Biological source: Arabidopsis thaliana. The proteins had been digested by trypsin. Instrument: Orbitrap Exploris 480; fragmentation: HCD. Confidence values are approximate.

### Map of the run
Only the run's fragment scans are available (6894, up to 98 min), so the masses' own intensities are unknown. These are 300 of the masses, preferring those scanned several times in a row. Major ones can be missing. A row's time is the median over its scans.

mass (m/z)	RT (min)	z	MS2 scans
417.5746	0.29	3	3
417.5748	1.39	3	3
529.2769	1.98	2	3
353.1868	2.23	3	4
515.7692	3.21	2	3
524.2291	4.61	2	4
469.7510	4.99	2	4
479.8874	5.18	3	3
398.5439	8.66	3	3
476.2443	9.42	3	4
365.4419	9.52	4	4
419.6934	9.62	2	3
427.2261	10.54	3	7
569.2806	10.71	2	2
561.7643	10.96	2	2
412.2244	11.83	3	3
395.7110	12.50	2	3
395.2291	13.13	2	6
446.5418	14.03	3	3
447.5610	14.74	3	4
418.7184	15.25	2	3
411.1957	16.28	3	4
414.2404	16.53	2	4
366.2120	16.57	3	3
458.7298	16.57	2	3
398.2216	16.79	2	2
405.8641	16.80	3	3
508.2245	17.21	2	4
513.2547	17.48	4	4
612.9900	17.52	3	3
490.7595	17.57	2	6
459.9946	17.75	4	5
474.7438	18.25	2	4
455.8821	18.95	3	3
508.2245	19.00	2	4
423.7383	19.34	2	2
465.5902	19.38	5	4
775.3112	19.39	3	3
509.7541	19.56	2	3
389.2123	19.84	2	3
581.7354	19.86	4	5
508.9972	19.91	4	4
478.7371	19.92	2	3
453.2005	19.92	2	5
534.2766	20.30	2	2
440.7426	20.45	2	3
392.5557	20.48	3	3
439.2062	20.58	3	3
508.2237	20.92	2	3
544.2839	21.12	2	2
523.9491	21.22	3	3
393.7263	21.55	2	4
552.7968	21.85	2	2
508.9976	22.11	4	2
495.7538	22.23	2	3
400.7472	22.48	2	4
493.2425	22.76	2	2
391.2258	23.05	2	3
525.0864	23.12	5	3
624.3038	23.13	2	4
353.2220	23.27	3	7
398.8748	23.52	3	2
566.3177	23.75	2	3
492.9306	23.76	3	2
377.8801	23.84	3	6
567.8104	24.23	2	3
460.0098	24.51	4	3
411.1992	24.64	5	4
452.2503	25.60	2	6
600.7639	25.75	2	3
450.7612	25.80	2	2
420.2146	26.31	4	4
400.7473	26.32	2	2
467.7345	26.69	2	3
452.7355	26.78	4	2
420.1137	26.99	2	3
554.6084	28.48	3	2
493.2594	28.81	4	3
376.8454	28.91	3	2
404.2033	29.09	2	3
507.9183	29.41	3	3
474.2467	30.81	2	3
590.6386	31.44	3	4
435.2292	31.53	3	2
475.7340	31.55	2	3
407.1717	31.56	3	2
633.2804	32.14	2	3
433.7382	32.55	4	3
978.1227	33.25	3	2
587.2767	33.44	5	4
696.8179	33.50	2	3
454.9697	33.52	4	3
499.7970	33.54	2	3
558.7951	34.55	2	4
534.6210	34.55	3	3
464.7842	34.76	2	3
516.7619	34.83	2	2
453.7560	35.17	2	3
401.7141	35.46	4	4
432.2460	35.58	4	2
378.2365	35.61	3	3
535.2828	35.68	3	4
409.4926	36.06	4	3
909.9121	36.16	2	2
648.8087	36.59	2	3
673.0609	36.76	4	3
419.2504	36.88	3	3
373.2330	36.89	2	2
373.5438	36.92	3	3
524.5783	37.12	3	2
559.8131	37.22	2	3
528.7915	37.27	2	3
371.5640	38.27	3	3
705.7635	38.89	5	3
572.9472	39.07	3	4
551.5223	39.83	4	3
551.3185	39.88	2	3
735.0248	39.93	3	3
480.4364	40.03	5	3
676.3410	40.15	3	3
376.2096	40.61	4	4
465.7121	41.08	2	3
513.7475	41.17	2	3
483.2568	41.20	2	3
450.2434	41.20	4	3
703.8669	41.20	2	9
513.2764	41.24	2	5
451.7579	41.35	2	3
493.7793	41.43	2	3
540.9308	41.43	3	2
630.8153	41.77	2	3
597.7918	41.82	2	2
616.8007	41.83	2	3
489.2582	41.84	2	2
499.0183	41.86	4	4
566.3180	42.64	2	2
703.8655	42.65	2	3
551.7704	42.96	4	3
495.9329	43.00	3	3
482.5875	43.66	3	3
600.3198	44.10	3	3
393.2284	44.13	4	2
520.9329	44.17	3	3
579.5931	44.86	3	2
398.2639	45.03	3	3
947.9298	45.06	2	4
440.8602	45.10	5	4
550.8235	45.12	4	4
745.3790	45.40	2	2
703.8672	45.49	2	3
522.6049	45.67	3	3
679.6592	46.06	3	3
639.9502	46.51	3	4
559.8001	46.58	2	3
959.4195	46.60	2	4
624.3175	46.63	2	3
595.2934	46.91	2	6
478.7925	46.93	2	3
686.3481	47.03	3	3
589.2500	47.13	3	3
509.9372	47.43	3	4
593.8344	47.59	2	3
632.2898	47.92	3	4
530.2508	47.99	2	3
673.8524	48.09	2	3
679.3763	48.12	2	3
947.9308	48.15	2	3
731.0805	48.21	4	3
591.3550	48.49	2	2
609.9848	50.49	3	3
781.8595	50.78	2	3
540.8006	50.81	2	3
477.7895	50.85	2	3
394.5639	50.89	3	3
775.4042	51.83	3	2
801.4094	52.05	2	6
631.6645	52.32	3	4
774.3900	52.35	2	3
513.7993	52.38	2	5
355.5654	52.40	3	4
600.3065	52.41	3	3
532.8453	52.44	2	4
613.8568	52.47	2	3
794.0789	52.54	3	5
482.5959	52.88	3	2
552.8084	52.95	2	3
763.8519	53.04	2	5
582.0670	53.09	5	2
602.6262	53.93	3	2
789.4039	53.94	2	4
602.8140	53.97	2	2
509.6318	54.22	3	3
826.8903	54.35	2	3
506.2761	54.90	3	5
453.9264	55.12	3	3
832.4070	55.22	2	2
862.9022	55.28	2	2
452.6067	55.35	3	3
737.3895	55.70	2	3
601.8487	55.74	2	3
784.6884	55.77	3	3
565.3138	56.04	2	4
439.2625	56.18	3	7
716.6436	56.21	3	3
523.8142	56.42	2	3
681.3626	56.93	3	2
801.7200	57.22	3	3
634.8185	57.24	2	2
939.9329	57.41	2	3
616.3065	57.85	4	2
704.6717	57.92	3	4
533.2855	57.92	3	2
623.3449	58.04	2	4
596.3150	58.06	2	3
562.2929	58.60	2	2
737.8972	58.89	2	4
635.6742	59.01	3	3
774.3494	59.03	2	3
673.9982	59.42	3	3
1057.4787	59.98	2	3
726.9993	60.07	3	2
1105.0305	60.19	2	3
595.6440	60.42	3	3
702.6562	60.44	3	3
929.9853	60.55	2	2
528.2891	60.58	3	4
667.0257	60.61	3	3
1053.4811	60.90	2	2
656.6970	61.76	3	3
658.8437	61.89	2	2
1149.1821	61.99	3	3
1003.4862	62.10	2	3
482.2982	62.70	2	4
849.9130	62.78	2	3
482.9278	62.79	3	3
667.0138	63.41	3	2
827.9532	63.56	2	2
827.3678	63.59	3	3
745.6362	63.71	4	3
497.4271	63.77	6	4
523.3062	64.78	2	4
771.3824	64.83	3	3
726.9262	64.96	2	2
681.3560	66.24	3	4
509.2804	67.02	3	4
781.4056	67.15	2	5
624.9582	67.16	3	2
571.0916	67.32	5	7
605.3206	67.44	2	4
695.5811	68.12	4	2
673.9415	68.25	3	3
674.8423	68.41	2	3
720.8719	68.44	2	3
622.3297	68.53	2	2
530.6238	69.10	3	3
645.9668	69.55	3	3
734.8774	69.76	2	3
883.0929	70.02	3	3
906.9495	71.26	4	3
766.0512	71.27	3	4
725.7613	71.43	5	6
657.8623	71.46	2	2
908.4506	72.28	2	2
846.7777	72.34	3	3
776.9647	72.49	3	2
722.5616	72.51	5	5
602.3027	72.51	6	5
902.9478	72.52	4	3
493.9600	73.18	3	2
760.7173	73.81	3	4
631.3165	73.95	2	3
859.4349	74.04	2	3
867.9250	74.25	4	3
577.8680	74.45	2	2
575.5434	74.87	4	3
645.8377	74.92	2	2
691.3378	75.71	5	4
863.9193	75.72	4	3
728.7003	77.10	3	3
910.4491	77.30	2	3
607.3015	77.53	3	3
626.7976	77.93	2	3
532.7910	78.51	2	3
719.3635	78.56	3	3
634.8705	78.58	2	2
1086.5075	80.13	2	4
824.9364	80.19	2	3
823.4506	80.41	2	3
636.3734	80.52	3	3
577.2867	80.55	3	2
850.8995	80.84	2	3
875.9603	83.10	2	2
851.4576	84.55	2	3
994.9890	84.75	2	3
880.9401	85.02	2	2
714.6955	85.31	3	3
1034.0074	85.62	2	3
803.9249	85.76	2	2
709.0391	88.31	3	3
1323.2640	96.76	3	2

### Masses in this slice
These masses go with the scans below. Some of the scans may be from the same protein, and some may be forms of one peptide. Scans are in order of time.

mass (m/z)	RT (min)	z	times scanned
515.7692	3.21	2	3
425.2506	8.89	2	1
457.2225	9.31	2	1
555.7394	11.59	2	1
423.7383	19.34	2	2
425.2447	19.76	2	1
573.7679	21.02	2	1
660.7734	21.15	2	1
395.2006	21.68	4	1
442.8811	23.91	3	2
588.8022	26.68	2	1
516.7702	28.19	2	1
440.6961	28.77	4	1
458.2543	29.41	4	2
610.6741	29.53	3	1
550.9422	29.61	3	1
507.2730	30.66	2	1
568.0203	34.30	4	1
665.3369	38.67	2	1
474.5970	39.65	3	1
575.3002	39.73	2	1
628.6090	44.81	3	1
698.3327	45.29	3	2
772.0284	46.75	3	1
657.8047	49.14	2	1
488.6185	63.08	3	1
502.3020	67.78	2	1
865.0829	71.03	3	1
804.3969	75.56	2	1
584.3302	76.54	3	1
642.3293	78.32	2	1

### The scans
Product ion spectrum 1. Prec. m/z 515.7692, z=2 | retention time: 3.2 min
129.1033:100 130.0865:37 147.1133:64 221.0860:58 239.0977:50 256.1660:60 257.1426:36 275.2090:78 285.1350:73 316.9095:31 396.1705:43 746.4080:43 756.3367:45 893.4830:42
Fragment ions: [(147.1133, "y1"), (275.2090, "y2"), (746.4080, "y7"), (893.4830, "y8"), (285.1350, "b2"), (756.3367, "b7"), (129.1033, "y1-H2O"), (130.0865, "y1-NH3"), (396.1705, "b3-H2O"), (257.1426, "a2")]
Proposed peptide: HFEIGGDKK
Estimated probability: 0.99
Protein: Large ribosomal subunit protein eL42z/eL42y (RPL36AA, O23290)

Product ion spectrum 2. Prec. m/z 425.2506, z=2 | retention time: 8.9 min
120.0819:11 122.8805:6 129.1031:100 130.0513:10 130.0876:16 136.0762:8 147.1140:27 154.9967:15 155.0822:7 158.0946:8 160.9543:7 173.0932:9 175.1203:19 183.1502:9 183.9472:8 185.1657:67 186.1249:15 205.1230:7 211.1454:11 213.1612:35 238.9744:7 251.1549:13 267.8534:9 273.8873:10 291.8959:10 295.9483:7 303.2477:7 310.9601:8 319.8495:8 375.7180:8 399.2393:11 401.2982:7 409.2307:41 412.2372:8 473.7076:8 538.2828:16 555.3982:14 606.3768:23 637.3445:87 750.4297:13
Fragment ions: [(175.1203, "y1"), (409.2307, "y3"), (637.3445, "y5"), (750.4297, "y6"), (375.7180, "y6++"), (213.1612, "b2"), (158.0946, "y1-NH3"), (185.1657, "a2")]
Proposed peptide: VIVEPHR
Estimated probability: 0.80
Protein: rRNA 2'-O-methyltransferase fibrillarin 1 (FIB1, Q9FEF8) (or a close relative), if the peptide is right

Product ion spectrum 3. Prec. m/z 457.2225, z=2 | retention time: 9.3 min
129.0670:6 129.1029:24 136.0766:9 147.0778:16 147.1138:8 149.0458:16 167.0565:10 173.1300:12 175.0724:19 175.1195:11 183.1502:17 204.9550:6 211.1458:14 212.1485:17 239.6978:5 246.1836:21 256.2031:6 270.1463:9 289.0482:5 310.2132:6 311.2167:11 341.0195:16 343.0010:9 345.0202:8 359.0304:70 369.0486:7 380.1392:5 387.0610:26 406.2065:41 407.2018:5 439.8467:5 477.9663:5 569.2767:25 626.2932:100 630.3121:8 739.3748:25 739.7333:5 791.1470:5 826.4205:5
Fragment ions: [(175.1195, "y1"), (406.2065, "y4"), (569.2767, "y5"), (626.2932, "y6"), (739.3748, "y7"), (826.4205, "y8"), (175.0724, "b2"), (270.1463, "b3-H2O"), (147.0778, "a2"), (136.0766, "immonium Y")]
Proposed peptide: SSLGYGSSR
Estimated probability: 0.99
Protein: At2g44720/F16B22.21 (At2g44710, Q8RWQ1)

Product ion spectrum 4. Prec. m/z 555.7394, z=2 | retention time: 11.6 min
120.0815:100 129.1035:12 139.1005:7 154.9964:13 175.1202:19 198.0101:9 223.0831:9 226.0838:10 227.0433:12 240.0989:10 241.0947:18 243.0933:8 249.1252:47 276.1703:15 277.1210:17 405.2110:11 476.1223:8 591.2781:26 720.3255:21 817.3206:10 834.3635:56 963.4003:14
Fragment ions: [(175.1202, "y1"), (276.1703, "y2"), (405.2110, "y3"), (591.2781, "y5"), (720.3255, "y6"), (834.3635, "y7"), (963.4003, "y8"), (277.1210, "b2"), (817.3206, "b7-H2O"), (249.1252, "a2"), (120.0815, "immonium F")]
Proposed peptide: FENEADETR
Estimated probability: 0.99
Protein: Chromatin structure-remodeling complex protein SYD (SYD, F4IHS2)

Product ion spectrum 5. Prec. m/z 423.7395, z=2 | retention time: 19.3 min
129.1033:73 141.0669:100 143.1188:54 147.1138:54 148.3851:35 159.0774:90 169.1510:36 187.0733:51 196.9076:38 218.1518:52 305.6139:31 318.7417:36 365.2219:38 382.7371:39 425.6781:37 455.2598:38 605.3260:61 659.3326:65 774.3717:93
Fragment ions: none
Proposed peptide: none found

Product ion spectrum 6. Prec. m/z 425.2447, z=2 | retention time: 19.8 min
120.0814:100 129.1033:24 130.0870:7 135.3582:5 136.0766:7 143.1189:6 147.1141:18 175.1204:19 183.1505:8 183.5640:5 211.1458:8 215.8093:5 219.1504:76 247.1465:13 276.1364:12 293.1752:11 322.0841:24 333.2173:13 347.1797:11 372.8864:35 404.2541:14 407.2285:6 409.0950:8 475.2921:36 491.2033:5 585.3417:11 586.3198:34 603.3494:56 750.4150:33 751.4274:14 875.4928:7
Fragment ions: [(147.1141, "y1"), (333.2173, "y3"), (404.2541, "y4"), (475.2921, "y5"), (603.3494, "y6"), (750.4150, "y7"), (247.1465, "b2"), (129.1033, "y1-H2O"), (130.0870, "y1-NH3"), (585.3417, "y6-H2O"), (586.3198, "y6-NH3"), (293.1752, "y6-H2O++"), (219.1504, "a2"), (276.1364, "int. FQ"), (120.0814, "immonium F")]
Proposed peptide: VFQAASVK
Estimated probability: 0.99
Protein: Pre-mRNA-processing factor 19 homolog 1 (PRP19A, Q94BR4)

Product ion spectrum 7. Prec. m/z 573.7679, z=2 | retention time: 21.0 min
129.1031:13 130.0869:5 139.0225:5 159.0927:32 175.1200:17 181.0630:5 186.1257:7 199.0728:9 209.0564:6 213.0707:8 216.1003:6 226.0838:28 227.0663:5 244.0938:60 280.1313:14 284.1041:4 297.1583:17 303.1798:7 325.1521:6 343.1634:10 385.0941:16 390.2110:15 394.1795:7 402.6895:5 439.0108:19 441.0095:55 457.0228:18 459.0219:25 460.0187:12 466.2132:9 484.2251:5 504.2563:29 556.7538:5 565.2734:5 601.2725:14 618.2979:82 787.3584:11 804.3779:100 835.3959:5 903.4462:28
Fragment ions: [(175.1200, "y1"), (303.1798, "y3"), (390.2110, "y4"), (504.2563, "y5"), (618.2979, "y6"), (804.3779, "y7"), (402.6895, "y7++"), (903.4462, "y8"), (244.0938, "b2"), (343.1634, "b3"), (601.2725, "y6-NH3"), (787.3584, "y7-NH3"), (394.1795, "y7-NH3++"), (226.0838, "b2-H2O"), (227.0663, "b2-NH3"), (325.1521, "b3-H2O"), (216.1003, "a2"), (159.0927, "immonium W")]
Proposed peptide: ENVWNNSGAR
Estimated probability: 0.99
Protein: Uncharacterized protein (AXX17_At3g44550, A0A178V8C7)

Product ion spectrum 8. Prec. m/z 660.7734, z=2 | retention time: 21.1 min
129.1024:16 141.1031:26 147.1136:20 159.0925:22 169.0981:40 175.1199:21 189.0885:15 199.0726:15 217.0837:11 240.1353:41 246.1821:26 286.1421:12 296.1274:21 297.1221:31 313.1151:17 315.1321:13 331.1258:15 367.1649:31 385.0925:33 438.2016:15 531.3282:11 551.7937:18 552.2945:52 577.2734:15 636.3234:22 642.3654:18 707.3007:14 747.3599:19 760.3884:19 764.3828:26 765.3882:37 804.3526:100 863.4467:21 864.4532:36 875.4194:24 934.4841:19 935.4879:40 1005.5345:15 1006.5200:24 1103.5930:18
Fragment ions: [(175.1199, "y1"), (707.3007, "y6"), (804.3526, "y7"), (217.0837, "b2"), (331.1258, "b3"), (199.0726, "b2-H2O"), (313.1151, "b3-H2O"), (189.0885, "a2"), (159.0925, "immonium W")]
Proposed peptide: ESNWPSSDENR
Estimated probability: 0.99
Protein: Uncharacterized protein (AXX17_At3g44550, A0A178V8C7)
Apparently also in the isolation window: ESPAAVQTSSDVK [z=2] - y1 147.1136, y2 246.1821, y6 636.3234, y7 764.3828, y8 863.4467, y9 934.4841

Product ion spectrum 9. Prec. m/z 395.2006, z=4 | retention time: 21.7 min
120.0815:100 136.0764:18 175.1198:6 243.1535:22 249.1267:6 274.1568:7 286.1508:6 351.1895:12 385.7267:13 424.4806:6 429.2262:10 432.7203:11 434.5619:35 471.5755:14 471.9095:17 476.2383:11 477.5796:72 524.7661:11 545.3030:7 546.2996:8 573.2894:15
Fragment ions: [(175.1198, "y1"), (243.1535, "y4++"), (351.1895, "y6++"), (432.7203, "y7++"), (476.2383, "y8++"), (524.7661, "y9++"), (573.2894, "y10++"), (434.5619, "y11+++"), (477.5796, "y12+++"), (249.1267, "a2"), (286.1508, "int. ER"), (120.0815, "immonium F"), (136.0764, "immonium Y")]
Proposed peptide: FERPPSYSEGRPR
Estimated probability: 0.99
Protein: At2g44720/F16B22.21 (At2g44710, Q8RWQ1)

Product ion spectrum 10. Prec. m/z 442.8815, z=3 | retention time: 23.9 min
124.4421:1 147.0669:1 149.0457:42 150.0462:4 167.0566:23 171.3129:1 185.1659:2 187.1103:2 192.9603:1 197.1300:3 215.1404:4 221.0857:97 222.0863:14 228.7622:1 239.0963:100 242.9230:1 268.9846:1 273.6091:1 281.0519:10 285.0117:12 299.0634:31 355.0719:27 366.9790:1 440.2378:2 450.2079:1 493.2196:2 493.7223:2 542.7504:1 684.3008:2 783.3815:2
Fragment ions: [(440.2378, "y3"), (684.3008, "y5"), (783.3815, "y6"), (493.2196, "y8++"), (542.7504, "y9++"), (215.1404, "a2"), (493.7223, "y8++ isotope")]
Proposed peptide: EIVSDVEDHQR
Estimated probability: 0.90
Protein: Protein ENHANCED DISEASE RESISTANCE 4 (EDR4, Q9FHK4)

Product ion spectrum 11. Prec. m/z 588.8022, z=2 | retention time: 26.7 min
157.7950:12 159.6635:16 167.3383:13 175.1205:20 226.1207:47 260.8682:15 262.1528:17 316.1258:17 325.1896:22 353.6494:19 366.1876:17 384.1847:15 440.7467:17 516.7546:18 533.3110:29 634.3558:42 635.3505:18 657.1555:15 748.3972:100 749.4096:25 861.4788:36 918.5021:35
Fragment ions: [(175.1205, "y1"), (262.1528, "y2"), (533.3110, "y5"), (634.3558, "y6"), (748.3972, "y7"), (861.4788, "y8"), (918.5021, "y9"), (316.1258, "b4"), (366.1876, "y7-NH3++")]
Proposed peptide: GSNGLNTSLASR
Estimated probability: 0.99
Protein: Uncharacterized protein (AXX17_At3g44550, A0A178V8C7)

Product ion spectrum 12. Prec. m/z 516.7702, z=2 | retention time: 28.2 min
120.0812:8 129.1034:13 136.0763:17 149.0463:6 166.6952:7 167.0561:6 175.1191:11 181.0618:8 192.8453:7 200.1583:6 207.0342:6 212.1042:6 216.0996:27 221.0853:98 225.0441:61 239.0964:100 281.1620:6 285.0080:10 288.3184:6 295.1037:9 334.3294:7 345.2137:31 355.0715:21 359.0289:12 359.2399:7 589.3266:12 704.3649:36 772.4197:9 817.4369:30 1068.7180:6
Fragment ions: [(175.1191, "y1"), (359.2399, "y3"), (589.3266, "y5"), (704.3649, "y6"), (817.4369, "y7"), (216.0996, "b2")]
Proposed peptide: SQIDTEIAR
Estimated probability: 0.99
Protein: Telomere repeat-binding factor 1 (TRB1, Q8VWK4)

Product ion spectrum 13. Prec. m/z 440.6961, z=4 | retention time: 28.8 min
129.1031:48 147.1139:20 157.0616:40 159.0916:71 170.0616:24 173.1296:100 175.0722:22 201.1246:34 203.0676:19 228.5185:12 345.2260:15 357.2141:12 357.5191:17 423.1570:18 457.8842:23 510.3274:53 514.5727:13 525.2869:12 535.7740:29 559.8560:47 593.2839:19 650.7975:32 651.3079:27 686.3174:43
Fragment ions: [(345.2260, "y3"), (535.7740, "y9++"), (357.5191, "y9+++"), (593.2839, "y10++"), (650.7975, "y11++"), (686.3174, "y12++"), (457.8842, "y12+++"), (203.0676, "b2"), (175.0722, "a2"), (159.0916, "immonium W")]
Proposed peptide: SDWADDERDTSHGLR
Estimated probability: 0.90
Protein: Uncharacterized protein (AXX17_At3g44550, A0A178V8C7)

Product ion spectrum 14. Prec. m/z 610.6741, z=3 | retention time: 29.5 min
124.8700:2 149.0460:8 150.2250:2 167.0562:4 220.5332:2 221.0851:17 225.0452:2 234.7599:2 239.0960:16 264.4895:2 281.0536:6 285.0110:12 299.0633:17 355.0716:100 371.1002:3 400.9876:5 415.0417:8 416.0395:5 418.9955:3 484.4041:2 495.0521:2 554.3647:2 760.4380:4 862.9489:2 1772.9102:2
Fragment ions: [(554.3647, "y9++"), (760.4380, "y13++")]
Proposed peptide: FYPAEDVKKPLPNRR
Estimated probability: 0.60
Protein: Large ribosomal subunit protein eL6y (RPL6B, Q9C9C6) (or a close relative), if the peptide is right

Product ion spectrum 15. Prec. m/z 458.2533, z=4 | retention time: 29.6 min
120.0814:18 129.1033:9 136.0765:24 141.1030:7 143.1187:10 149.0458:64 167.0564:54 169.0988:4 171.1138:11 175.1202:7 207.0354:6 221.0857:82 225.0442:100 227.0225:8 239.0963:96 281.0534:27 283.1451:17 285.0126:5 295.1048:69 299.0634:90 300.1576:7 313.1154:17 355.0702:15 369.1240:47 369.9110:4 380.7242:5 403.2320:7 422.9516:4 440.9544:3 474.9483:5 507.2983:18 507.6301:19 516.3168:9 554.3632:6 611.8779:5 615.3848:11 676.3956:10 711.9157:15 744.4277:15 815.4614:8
Fragment ions: [(175.1202, "y1"), (554.3632, "y9++"), (369.9110, "y9+++"), (611.8779, "y10++"), (676.3956, "y11++"), (711.9157, "y12++"), (474.9483, "y12+++"), (507.2983, "y13+++"), (380.7242, "y13++++"), (283.1451, "a2"), (120.0814, "immonium F"), (136.0765, "immonium Y"), (507.6301, "y13+++ isotope")]
Proposed peptide: FYPAEDVKKPLPNRR
Estimated probability: 0.90
Protein: Large ribosomal subunit protein eL6y (RPL6B, Q9C9C6) (or a close relative)
Apparently also in the isolation window: VAEVIVER [z=2] - b2 171.1138, b3 300.1576, y3 403.2320, y4 516.3168, y5 615.3848, y6 744.4277

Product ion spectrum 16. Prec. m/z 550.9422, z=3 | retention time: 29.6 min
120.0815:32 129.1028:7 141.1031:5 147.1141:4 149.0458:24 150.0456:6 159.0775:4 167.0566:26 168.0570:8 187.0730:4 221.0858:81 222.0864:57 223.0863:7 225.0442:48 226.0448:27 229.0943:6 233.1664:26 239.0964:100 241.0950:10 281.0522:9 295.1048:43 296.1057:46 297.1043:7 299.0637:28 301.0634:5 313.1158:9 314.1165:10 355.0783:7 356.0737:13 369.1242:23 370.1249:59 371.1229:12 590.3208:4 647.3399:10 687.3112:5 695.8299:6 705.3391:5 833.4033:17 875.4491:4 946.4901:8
Fragment ions: [(147.1141, "y1"), (590.3208, "y5"), (647.3399, "y6"), (833.4033, "y8"), (946.4901, "y9"), (695.8299, "y13++"), (129.1028, "y1-H2O"), (687.3112, "b6-H2O"), (233.1664, "a2"), (120.0815, "immonium F")]
Proposed peptide: FINNSELGEGEDKAK
Estimated probability: 0.90
Protein: At2g44720/F16B22.21 (At2g44710, Q8RWQ1)

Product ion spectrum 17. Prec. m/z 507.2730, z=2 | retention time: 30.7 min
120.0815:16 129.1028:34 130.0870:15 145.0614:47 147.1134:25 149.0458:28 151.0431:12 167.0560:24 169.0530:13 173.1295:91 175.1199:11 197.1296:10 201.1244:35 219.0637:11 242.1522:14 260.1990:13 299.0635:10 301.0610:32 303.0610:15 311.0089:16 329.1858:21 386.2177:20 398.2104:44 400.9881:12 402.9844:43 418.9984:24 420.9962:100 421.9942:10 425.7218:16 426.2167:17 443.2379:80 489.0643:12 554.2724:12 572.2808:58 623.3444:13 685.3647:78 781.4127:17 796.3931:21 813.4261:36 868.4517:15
Fragment ions: [(175.1199, "y1"), (386.2177, "y4"), (443.2379, "y5"), (572.2808, "y6"), (685.3647, "y7"), (813.4261, "y8"), (201.1244, "b2"), (329.1858, "b3"), (426.2167, "y5-NH3"), (554.2724, "y6-H2O"), (796.3931, "y8-NH3"), (398.2104, "y8-H2O++"), (173.1295, "a2"), (242.1522, "int. LQ")]
Proposed peptide: SLQLEGPGGR
Estimated probability: 0.99
Protein: Protein ENHANCED DISEASE RESISTANCE 4 (EDR4, Q9FHK4)

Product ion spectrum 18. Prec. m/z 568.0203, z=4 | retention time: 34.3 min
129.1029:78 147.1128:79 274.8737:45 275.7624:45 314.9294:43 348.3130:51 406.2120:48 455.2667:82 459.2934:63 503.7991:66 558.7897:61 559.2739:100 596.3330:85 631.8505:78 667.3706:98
Fragment ions: [(147.1128, "y1"), (459.2934, "y4"), (455.2667, "y8++"), (503.7991, "y9++"), (596.3330, "y11++"), (631.8505, "y12++"), (667.3706, "y13++"), (129.1029, "y1-H2O")]
Proposed peptide: SSDSIDDSEAAANPHVDVPSKK
Estimated probability: 0.90
Protein: At2g44720/F16B22.21 (At2g44710, Q8RWQ1)

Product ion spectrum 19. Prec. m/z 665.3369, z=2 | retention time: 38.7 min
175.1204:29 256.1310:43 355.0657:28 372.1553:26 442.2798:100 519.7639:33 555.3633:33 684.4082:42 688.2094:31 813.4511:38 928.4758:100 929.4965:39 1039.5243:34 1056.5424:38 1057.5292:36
Fragment ions: [(175.1204, "y1"), (442.2798, "y4"), (555.3633, "y5"), (684.4082, "y6"), (813.4511, "y7"), (928.4758, "y8"), (1056.5424, "y9"), (1039.5243, "y9-NH3"), (519.7639, "y9-H2O++"), (256.1310, "b3-H2O")]
Proposed peptide: SSVQDEELPVAR
Estimated probability: 0.99
Protein: Protein ENHANCED DISEASE RESISTANCE 4 (EDR4, Q9FHK4)

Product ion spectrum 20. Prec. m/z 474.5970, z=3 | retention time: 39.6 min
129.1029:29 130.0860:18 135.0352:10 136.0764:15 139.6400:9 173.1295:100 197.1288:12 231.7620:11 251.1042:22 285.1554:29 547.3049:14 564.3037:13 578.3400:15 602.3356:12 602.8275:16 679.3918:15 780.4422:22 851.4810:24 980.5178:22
Fragment ions: [(578.3400, "y4"), (679.3918, "y5"), (780.4422, "y6"), (851.4810, "y7"), (980.5178, "y8"), (547.3049, "y9++"), (129.1029, "y1-H2O"), (130.0860, "y1-NH3"), (602.3356, "y10-H2O++"), (602.8275, "y10-NH3++"), (173.1295, "a2")]
Proposed peptide: SLQLEATTQFRK
Estimated probability: 0.99
Protein: Importin subunit alpha-2 (IMPA2, F4JL11)

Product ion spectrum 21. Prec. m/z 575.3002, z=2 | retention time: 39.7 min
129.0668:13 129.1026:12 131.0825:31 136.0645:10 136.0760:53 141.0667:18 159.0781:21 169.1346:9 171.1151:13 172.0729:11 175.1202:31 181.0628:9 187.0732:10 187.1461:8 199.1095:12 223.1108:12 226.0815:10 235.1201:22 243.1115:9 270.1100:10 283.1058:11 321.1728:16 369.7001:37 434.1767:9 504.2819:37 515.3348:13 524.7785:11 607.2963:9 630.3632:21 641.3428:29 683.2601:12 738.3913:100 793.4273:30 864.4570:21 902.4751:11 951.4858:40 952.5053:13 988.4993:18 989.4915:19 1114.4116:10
Fragment ions: [(175.1202, "y1"), (515.3348, "y5"), (630.3632, "y6"), (793.4273, "y7"), (864.4570, "y8"), (524.7785, "y10++"), (199.1095, "b2"), (171.1151, "a2"), (136.0760, "immonium Y")]
Proposed peptide: TPSAYDVVAAR
Estimated probability: 0.99
Protein: Protein ENHANCED DISEASE RESISTANCE 4 (EDR4, Q9FHK4)

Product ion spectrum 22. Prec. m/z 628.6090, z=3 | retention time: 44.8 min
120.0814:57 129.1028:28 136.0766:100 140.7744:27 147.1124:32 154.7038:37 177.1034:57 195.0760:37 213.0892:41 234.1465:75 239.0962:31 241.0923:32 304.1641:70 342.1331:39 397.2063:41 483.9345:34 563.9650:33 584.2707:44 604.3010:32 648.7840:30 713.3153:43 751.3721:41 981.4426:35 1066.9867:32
Fragment ions: [(304.1641, "y2"), (604.3010, "y5"), (751.3721, "y6"), (981.4426, "y8"), (584.2707, "y10++"), (648.7840, "y11++"), (713.3153, "y12++"), (213.0892, "b2-H2O"), (342.1331, "b3-H2O"), (120.0814, "immonium F")]
Proposed peptide: ETEVEESVDDFGKDER
Estimated probability: 0.90
Protein: At2g44720/F16B22.21 (At2g44710, Q8RWQ1)

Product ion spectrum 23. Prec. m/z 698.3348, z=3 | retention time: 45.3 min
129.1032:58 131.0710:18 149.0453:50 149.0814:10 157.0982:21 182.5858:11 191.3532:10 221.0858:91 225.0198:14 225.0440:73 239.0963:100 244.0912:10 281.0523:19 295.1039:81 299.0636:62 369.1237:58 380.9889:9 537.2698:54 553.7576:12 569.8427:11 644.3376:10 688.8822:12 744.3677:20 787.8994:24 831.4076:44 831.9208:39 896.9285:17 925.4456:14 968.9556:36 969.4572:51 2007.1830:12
Fragment ions: [(537.2698, "y9++"), (744.3677, "y13++"), (787.8994, "y14++"), (831.4076, "y15++"), (896.9285, "y16++"), (925.4456, "y17++"), (968.9556, "y18++"), (157.0982, "b2"), (129.1032, "a2"), (969.4572, "y18++ isotope")]
Proposed peptide: GVSGMSSSLVDMRPQNQSGR
Estimated probability: 0.90
Protein: Uncharacterized protein (AXX17_At3g44550, A0A178V8C7)

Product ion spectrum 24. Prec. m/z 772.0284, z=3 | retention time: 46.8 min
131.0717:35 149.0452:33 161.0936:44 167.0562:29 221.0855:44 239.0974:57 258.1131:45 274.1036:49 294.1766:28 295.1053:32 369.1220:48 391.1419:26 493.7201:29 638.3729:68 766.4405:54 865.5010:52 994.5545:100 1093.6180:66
Fragment ions: [(638.3729, "y6"), (766.4405, "y7"), (865.5010, "y8"), (994.5545, "y9"), (1093.6180, "y10"), (391.1419, "b4"), (258.1131, "b3-H2O"), (161.0936, "a2"), (274.1036, "int. SDA")]
Proposed peptide: STSDAADGGC[+57.0215]GEIVEVQGGHIVR
Estimated probability: 0.90
Protein: Transcription factor TCP4 (TCP4, Q8LPR5)

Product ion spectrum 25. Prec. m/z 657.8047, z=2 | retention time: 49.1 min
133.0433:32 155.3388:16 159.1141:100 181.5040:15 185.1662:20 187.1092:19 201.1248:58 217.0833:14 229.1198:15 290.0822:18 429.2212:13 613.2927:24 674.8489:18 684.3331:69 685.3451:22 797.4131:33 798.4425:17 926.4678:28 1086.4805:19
Fragment ions: [(613.2927, "y5"), (684.3331, "y6"), (797.4131, "y7"), (926.4678, "y8"), (1086.4805, "y9"), (229.1198, "b2"), (201.1248, "a2"), (290.0822, "int. C[+57.0215]E"), (133.0433, "immonium C(cam)")]
Proposed peptide: DLC[+57.0215]EIATYSSR
Estimated probability: 0.99
Protein: Protein HUA2-LIKE 3 (HULK3, F4IZM8)

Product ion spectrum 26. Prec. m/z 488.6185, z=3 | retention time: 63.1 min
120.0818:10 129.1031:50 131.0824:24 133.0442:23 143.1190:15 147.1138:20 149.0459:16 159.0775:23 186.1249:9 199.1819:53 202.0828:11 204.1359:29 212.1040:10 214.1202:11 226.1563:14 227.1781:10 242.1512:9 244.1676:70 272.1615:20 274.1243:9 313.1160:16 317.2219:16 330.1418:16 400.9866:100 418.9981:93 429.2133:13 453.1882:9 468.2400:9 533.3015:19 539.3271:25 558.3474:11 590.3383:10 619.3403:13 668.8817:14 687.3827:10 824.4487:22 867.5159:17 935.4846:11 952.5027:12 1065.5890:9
Fragment ions: [(147.1138, "y1"), (204.1359, "y2"), (317.2219, "y3"), (244.1676, "y5++"), (867.5159, "y9"), (539.3271, "y11++"), (619.3403, "y12++"), (227.1781, "b2"), (129.1031, "y1-H2O"), (186.1249, "y2-H2O"), (199.1819, "a2"), (133.0442, "immonium C(cam)")]
Proposed peptide: LLC[+57.0215]PLSHVGAVIGK
Estimated probability: 0.99
Protein: KH domain-containing protein HEN4 (HEN4, F4KDN0)

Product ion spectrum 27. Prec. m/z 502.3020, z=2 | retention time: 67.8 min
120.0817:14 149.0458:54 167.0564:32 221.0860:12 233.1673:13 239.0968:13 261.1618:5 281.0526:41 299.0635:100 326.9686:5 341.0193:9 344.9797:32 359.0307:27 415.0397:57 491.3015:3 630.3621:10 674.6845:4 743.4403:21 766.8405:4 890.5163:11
Fragment ions: [(630.3621, "y5"), (743.4403, "y6"), (890.5163, "y7"), (261.1618, "b2"), (233.1673, "a2"), (120.0817, "immonium F")]
Proposed peptide: IFLENVIR
Estimated probability: 0.75
Protein: Histone H4 (At1g07660, P59259), if the peptide is right

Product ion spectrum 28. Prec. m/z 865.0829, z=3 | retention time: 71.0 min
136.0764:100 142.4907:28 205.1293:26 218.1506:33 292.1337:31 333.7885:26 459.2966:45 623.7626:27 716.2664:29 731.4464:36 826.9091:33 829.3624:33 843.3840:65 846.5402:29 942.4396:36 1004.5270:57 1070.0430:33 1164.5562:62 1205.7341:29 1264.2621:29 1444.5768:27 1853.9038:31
Fragment ions: [(218.1506, "y2"), (459.2966, "y4"), (1004.5270, "y10"), (1164.5562, "y11"), (843.3840, "b7"), (942.4396, "b8"), (292.1337, "int. YQ"), (136.0764, "immonium Y")]
Proposed peptide: ILQEDEDVPVYQC[+57.0215]GGC[+57.0215]SAILQAK
Estimated probability: 0.90
Protein: Protein ENHANCED DISEASE RESISTANCE 4 (EDR4, Q9FHK4)

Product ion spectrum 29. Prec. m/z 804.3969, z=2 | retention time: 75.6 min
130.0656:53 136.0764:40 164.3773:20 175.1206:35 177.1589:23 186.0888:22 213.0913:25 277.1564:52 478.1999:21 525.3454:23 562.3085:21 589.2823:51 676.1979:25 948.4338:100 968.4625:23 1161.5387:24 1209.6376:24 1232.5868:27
Fragment ions: [(175.1206, "y1"), (589.2823, "y5"), (948.4338, "y8"), (1161.5387, "y10"), (1232.5868, "y11"), (277.1564, "b2"), (186.0888, "int. AN"), (136.0764, "immonium Y")]
Proposed peptide: IYVANVPFDMPADR
Estimated probability: 0.90
Protein: UBP1-associated protein 2C (UBA2C, Q9LKA4)

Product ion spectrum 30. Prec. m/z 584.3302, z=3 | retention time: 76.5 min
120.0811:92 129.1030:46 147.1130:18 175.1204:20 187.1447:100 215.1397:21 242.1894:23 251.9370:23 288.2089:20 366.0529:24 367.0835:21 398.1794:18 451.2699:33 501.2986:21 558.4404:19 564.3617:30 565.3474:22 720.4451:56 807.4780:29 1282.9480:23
Fragment ions: [(175.1204, "y1"), (288.2089, "y2"), (451.2699, "y3"), (720.4451, "y6"), (807.4780, "y7"), (215.1397, "b2"), (187.1447, "a2"), (242.1894, "int. LK"), (120.0811, "immonium F")]
Proposed peptide: TILKDPEFSGVLYLR
Estimated probability: 0.90
Protein: Telomere repeat-binding factor 1 (TRB1, Q8VWK4)

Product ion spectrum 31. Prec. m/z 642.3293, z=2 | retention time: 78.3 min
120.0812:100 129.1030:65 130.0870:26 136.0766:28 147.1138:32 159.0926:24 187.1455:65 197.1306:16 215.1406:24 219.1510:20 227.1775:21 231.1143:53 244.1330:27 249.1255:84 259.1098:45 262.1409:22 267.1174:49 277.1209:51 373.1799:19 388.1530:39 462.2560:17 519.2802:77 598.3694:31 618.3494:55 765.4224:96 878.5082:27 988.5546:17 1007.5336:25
Fragment ions: [(147.1138, "y1"), (262.1409, "y2"), (462.2560, "y4"), (519.2802, "y5"), (618.3494, "y6"), (765.4224, "y7"), (878.5082, "y8"), (1007.5336, "y9"), (277.1209, "b2"), (129.1030, "y1-H2O"), (130.0870, "y1-NH3"), (244.1330, "y2-H2O"), (259.1098, "b2-H2O"), (388.1530, "b3-H2O"), (249.1255, "a2"), (120.0812, "immonium F")]
Proposed peptide: EFEIFVGSLDK
Estimated probability: 0.99
Protein: At2g44720/F16B22.21 (At2g44710, Q8RWQ1)

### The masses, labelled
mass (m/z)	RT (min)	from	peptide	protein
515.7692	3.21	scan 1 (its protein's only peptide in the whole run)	HFEIGGDKK	RPL36AA (rests on one peptide)
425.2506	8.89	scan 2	VIVEPHR (uncertain)	FIB1 (or a close relative), if the peptide is right
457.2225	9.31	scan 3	SSLGYGSSR	At2g44720/F16B22.21 (Q8RWQ1)
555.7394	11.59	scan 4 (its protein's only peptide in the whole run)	FENEADETR	SYD (rests on one peptide)
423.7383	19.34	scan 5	no label	-
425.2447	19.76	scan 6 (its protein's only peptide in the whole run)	VFQAASVK	PRP19A (rests on one peptide)
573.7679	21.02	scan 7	ENVWNNSGAR	Uncharacterized protein (A0A178V8C7)
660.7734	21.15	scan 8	ESNWPSSDENR	Uncharacterized protein (A0A178V8C7)
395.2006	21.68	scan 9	FERPPSYSEGRPR	At2g44720/F16B22.21 (Q8RWQ1)
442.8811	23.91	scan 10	EIVSDVEDHQR	EDR4
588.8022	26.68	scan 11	GSNGLNTSLASR	Uncharacterized protein (A0A178V8C7)
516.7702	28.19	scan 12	SQIDTEIAR	TRB1
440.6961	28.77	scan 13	SDWADDERDTSHGLR	Uncharacterized protein (A0A178V8C7)
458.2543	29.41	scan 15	FYPAEDVKKPLPNRR	RPL6B (or a close relative)
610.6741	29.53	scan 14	FYPAEDVKKPLPNRR (uncertain)	RPL6B (or a close relative), if the peptide is right
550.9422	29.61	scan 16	FINNSELGEGEDKAK	At2g44720/F16B22.21 (Q8RWQ1)
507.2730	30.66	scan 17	SLQLEGPGGR	EDR4
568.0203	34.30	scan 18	SSDSIDDSEAAANPHVDVPSKK	At2g44720/F16B22.21 (Q8RWQ1)
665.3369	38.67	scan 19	SSVQDEELPVAR	EDR4
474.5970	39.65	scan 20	SLQLEATTQFRK	IMPA2
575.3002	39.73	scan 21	TPSAYDVVAAR	EDR4
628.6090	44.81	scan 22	ETEVEESVDDFGKDER	At2g44720/F16B22.21 (Q8RWQ1)
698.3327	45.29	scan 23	GVSGMSSSLVDMRPQNQSGR	Uncharacterized protein (A0A178V8C7)
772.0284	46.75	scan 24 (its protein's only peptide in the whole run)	STSDAADGGC[+57.0215]GEIVEVQGGHIVR	TCP4 (rests on one peptide)
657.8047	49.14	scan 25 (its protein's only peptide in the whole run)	DLC[+57.0215]EIATYSSR	HULK3 (rests on one peptide)
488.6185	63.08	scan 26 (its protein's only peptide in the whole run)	LLC[+57.0215]PLSHVGAVIGK	HEN4 (rests on one peptide)
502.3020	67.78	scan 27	IFLENVIR (uncertain)	At1g07660, if the peptide is right
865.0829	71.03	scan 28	ILQEDEDVPVYQC[+57.0215]GGC[+57.0215]SAILQAK	EDR4
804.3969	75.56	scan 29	IYVANVPFDMPADR	UBA2C
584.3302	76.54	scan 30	TILKDPEFSGVLYLR	TRB1
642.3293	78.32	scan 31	EFEIFVGSLDK	At2g44720/F16B22.21 (Q8RWQ1)

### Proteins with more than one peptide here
- Scans 3, 9, 16, 18, 22 and 31: 6 peptides of At2g44720/F16B22.21 (At2g44710, Q8RWQ1). These scans cover residues 73-110, 213-223, 451-465, 660-672 and 726-734 of its 809 residues.
- Scans 7, 8, 11, 13 and 23: 5 peptides of Uncharacterized protein (AXX17_At3g44550, A0A178V8C7). These scans cover residues 146-157, 221-240, 282-296, 403-412 and 1399-1409 of its 2221 residues.
- Scans 10, 17, 19, 21 and 28: 5 peptides of Protein ENHANCED DISEASE RESISTANCE 4 (EDR4, Q9FHK4). These scans cover residues 20-42, 207-217, 322-331, 454-464 and 578-589 of its 615 residues.
- Scans 12 and 30: 2 peptides of Telomere repeat-binding factor 1 (TRB1, Q8VWK4). These scans cover residues 30-44 and 225-233 of its 300 residues.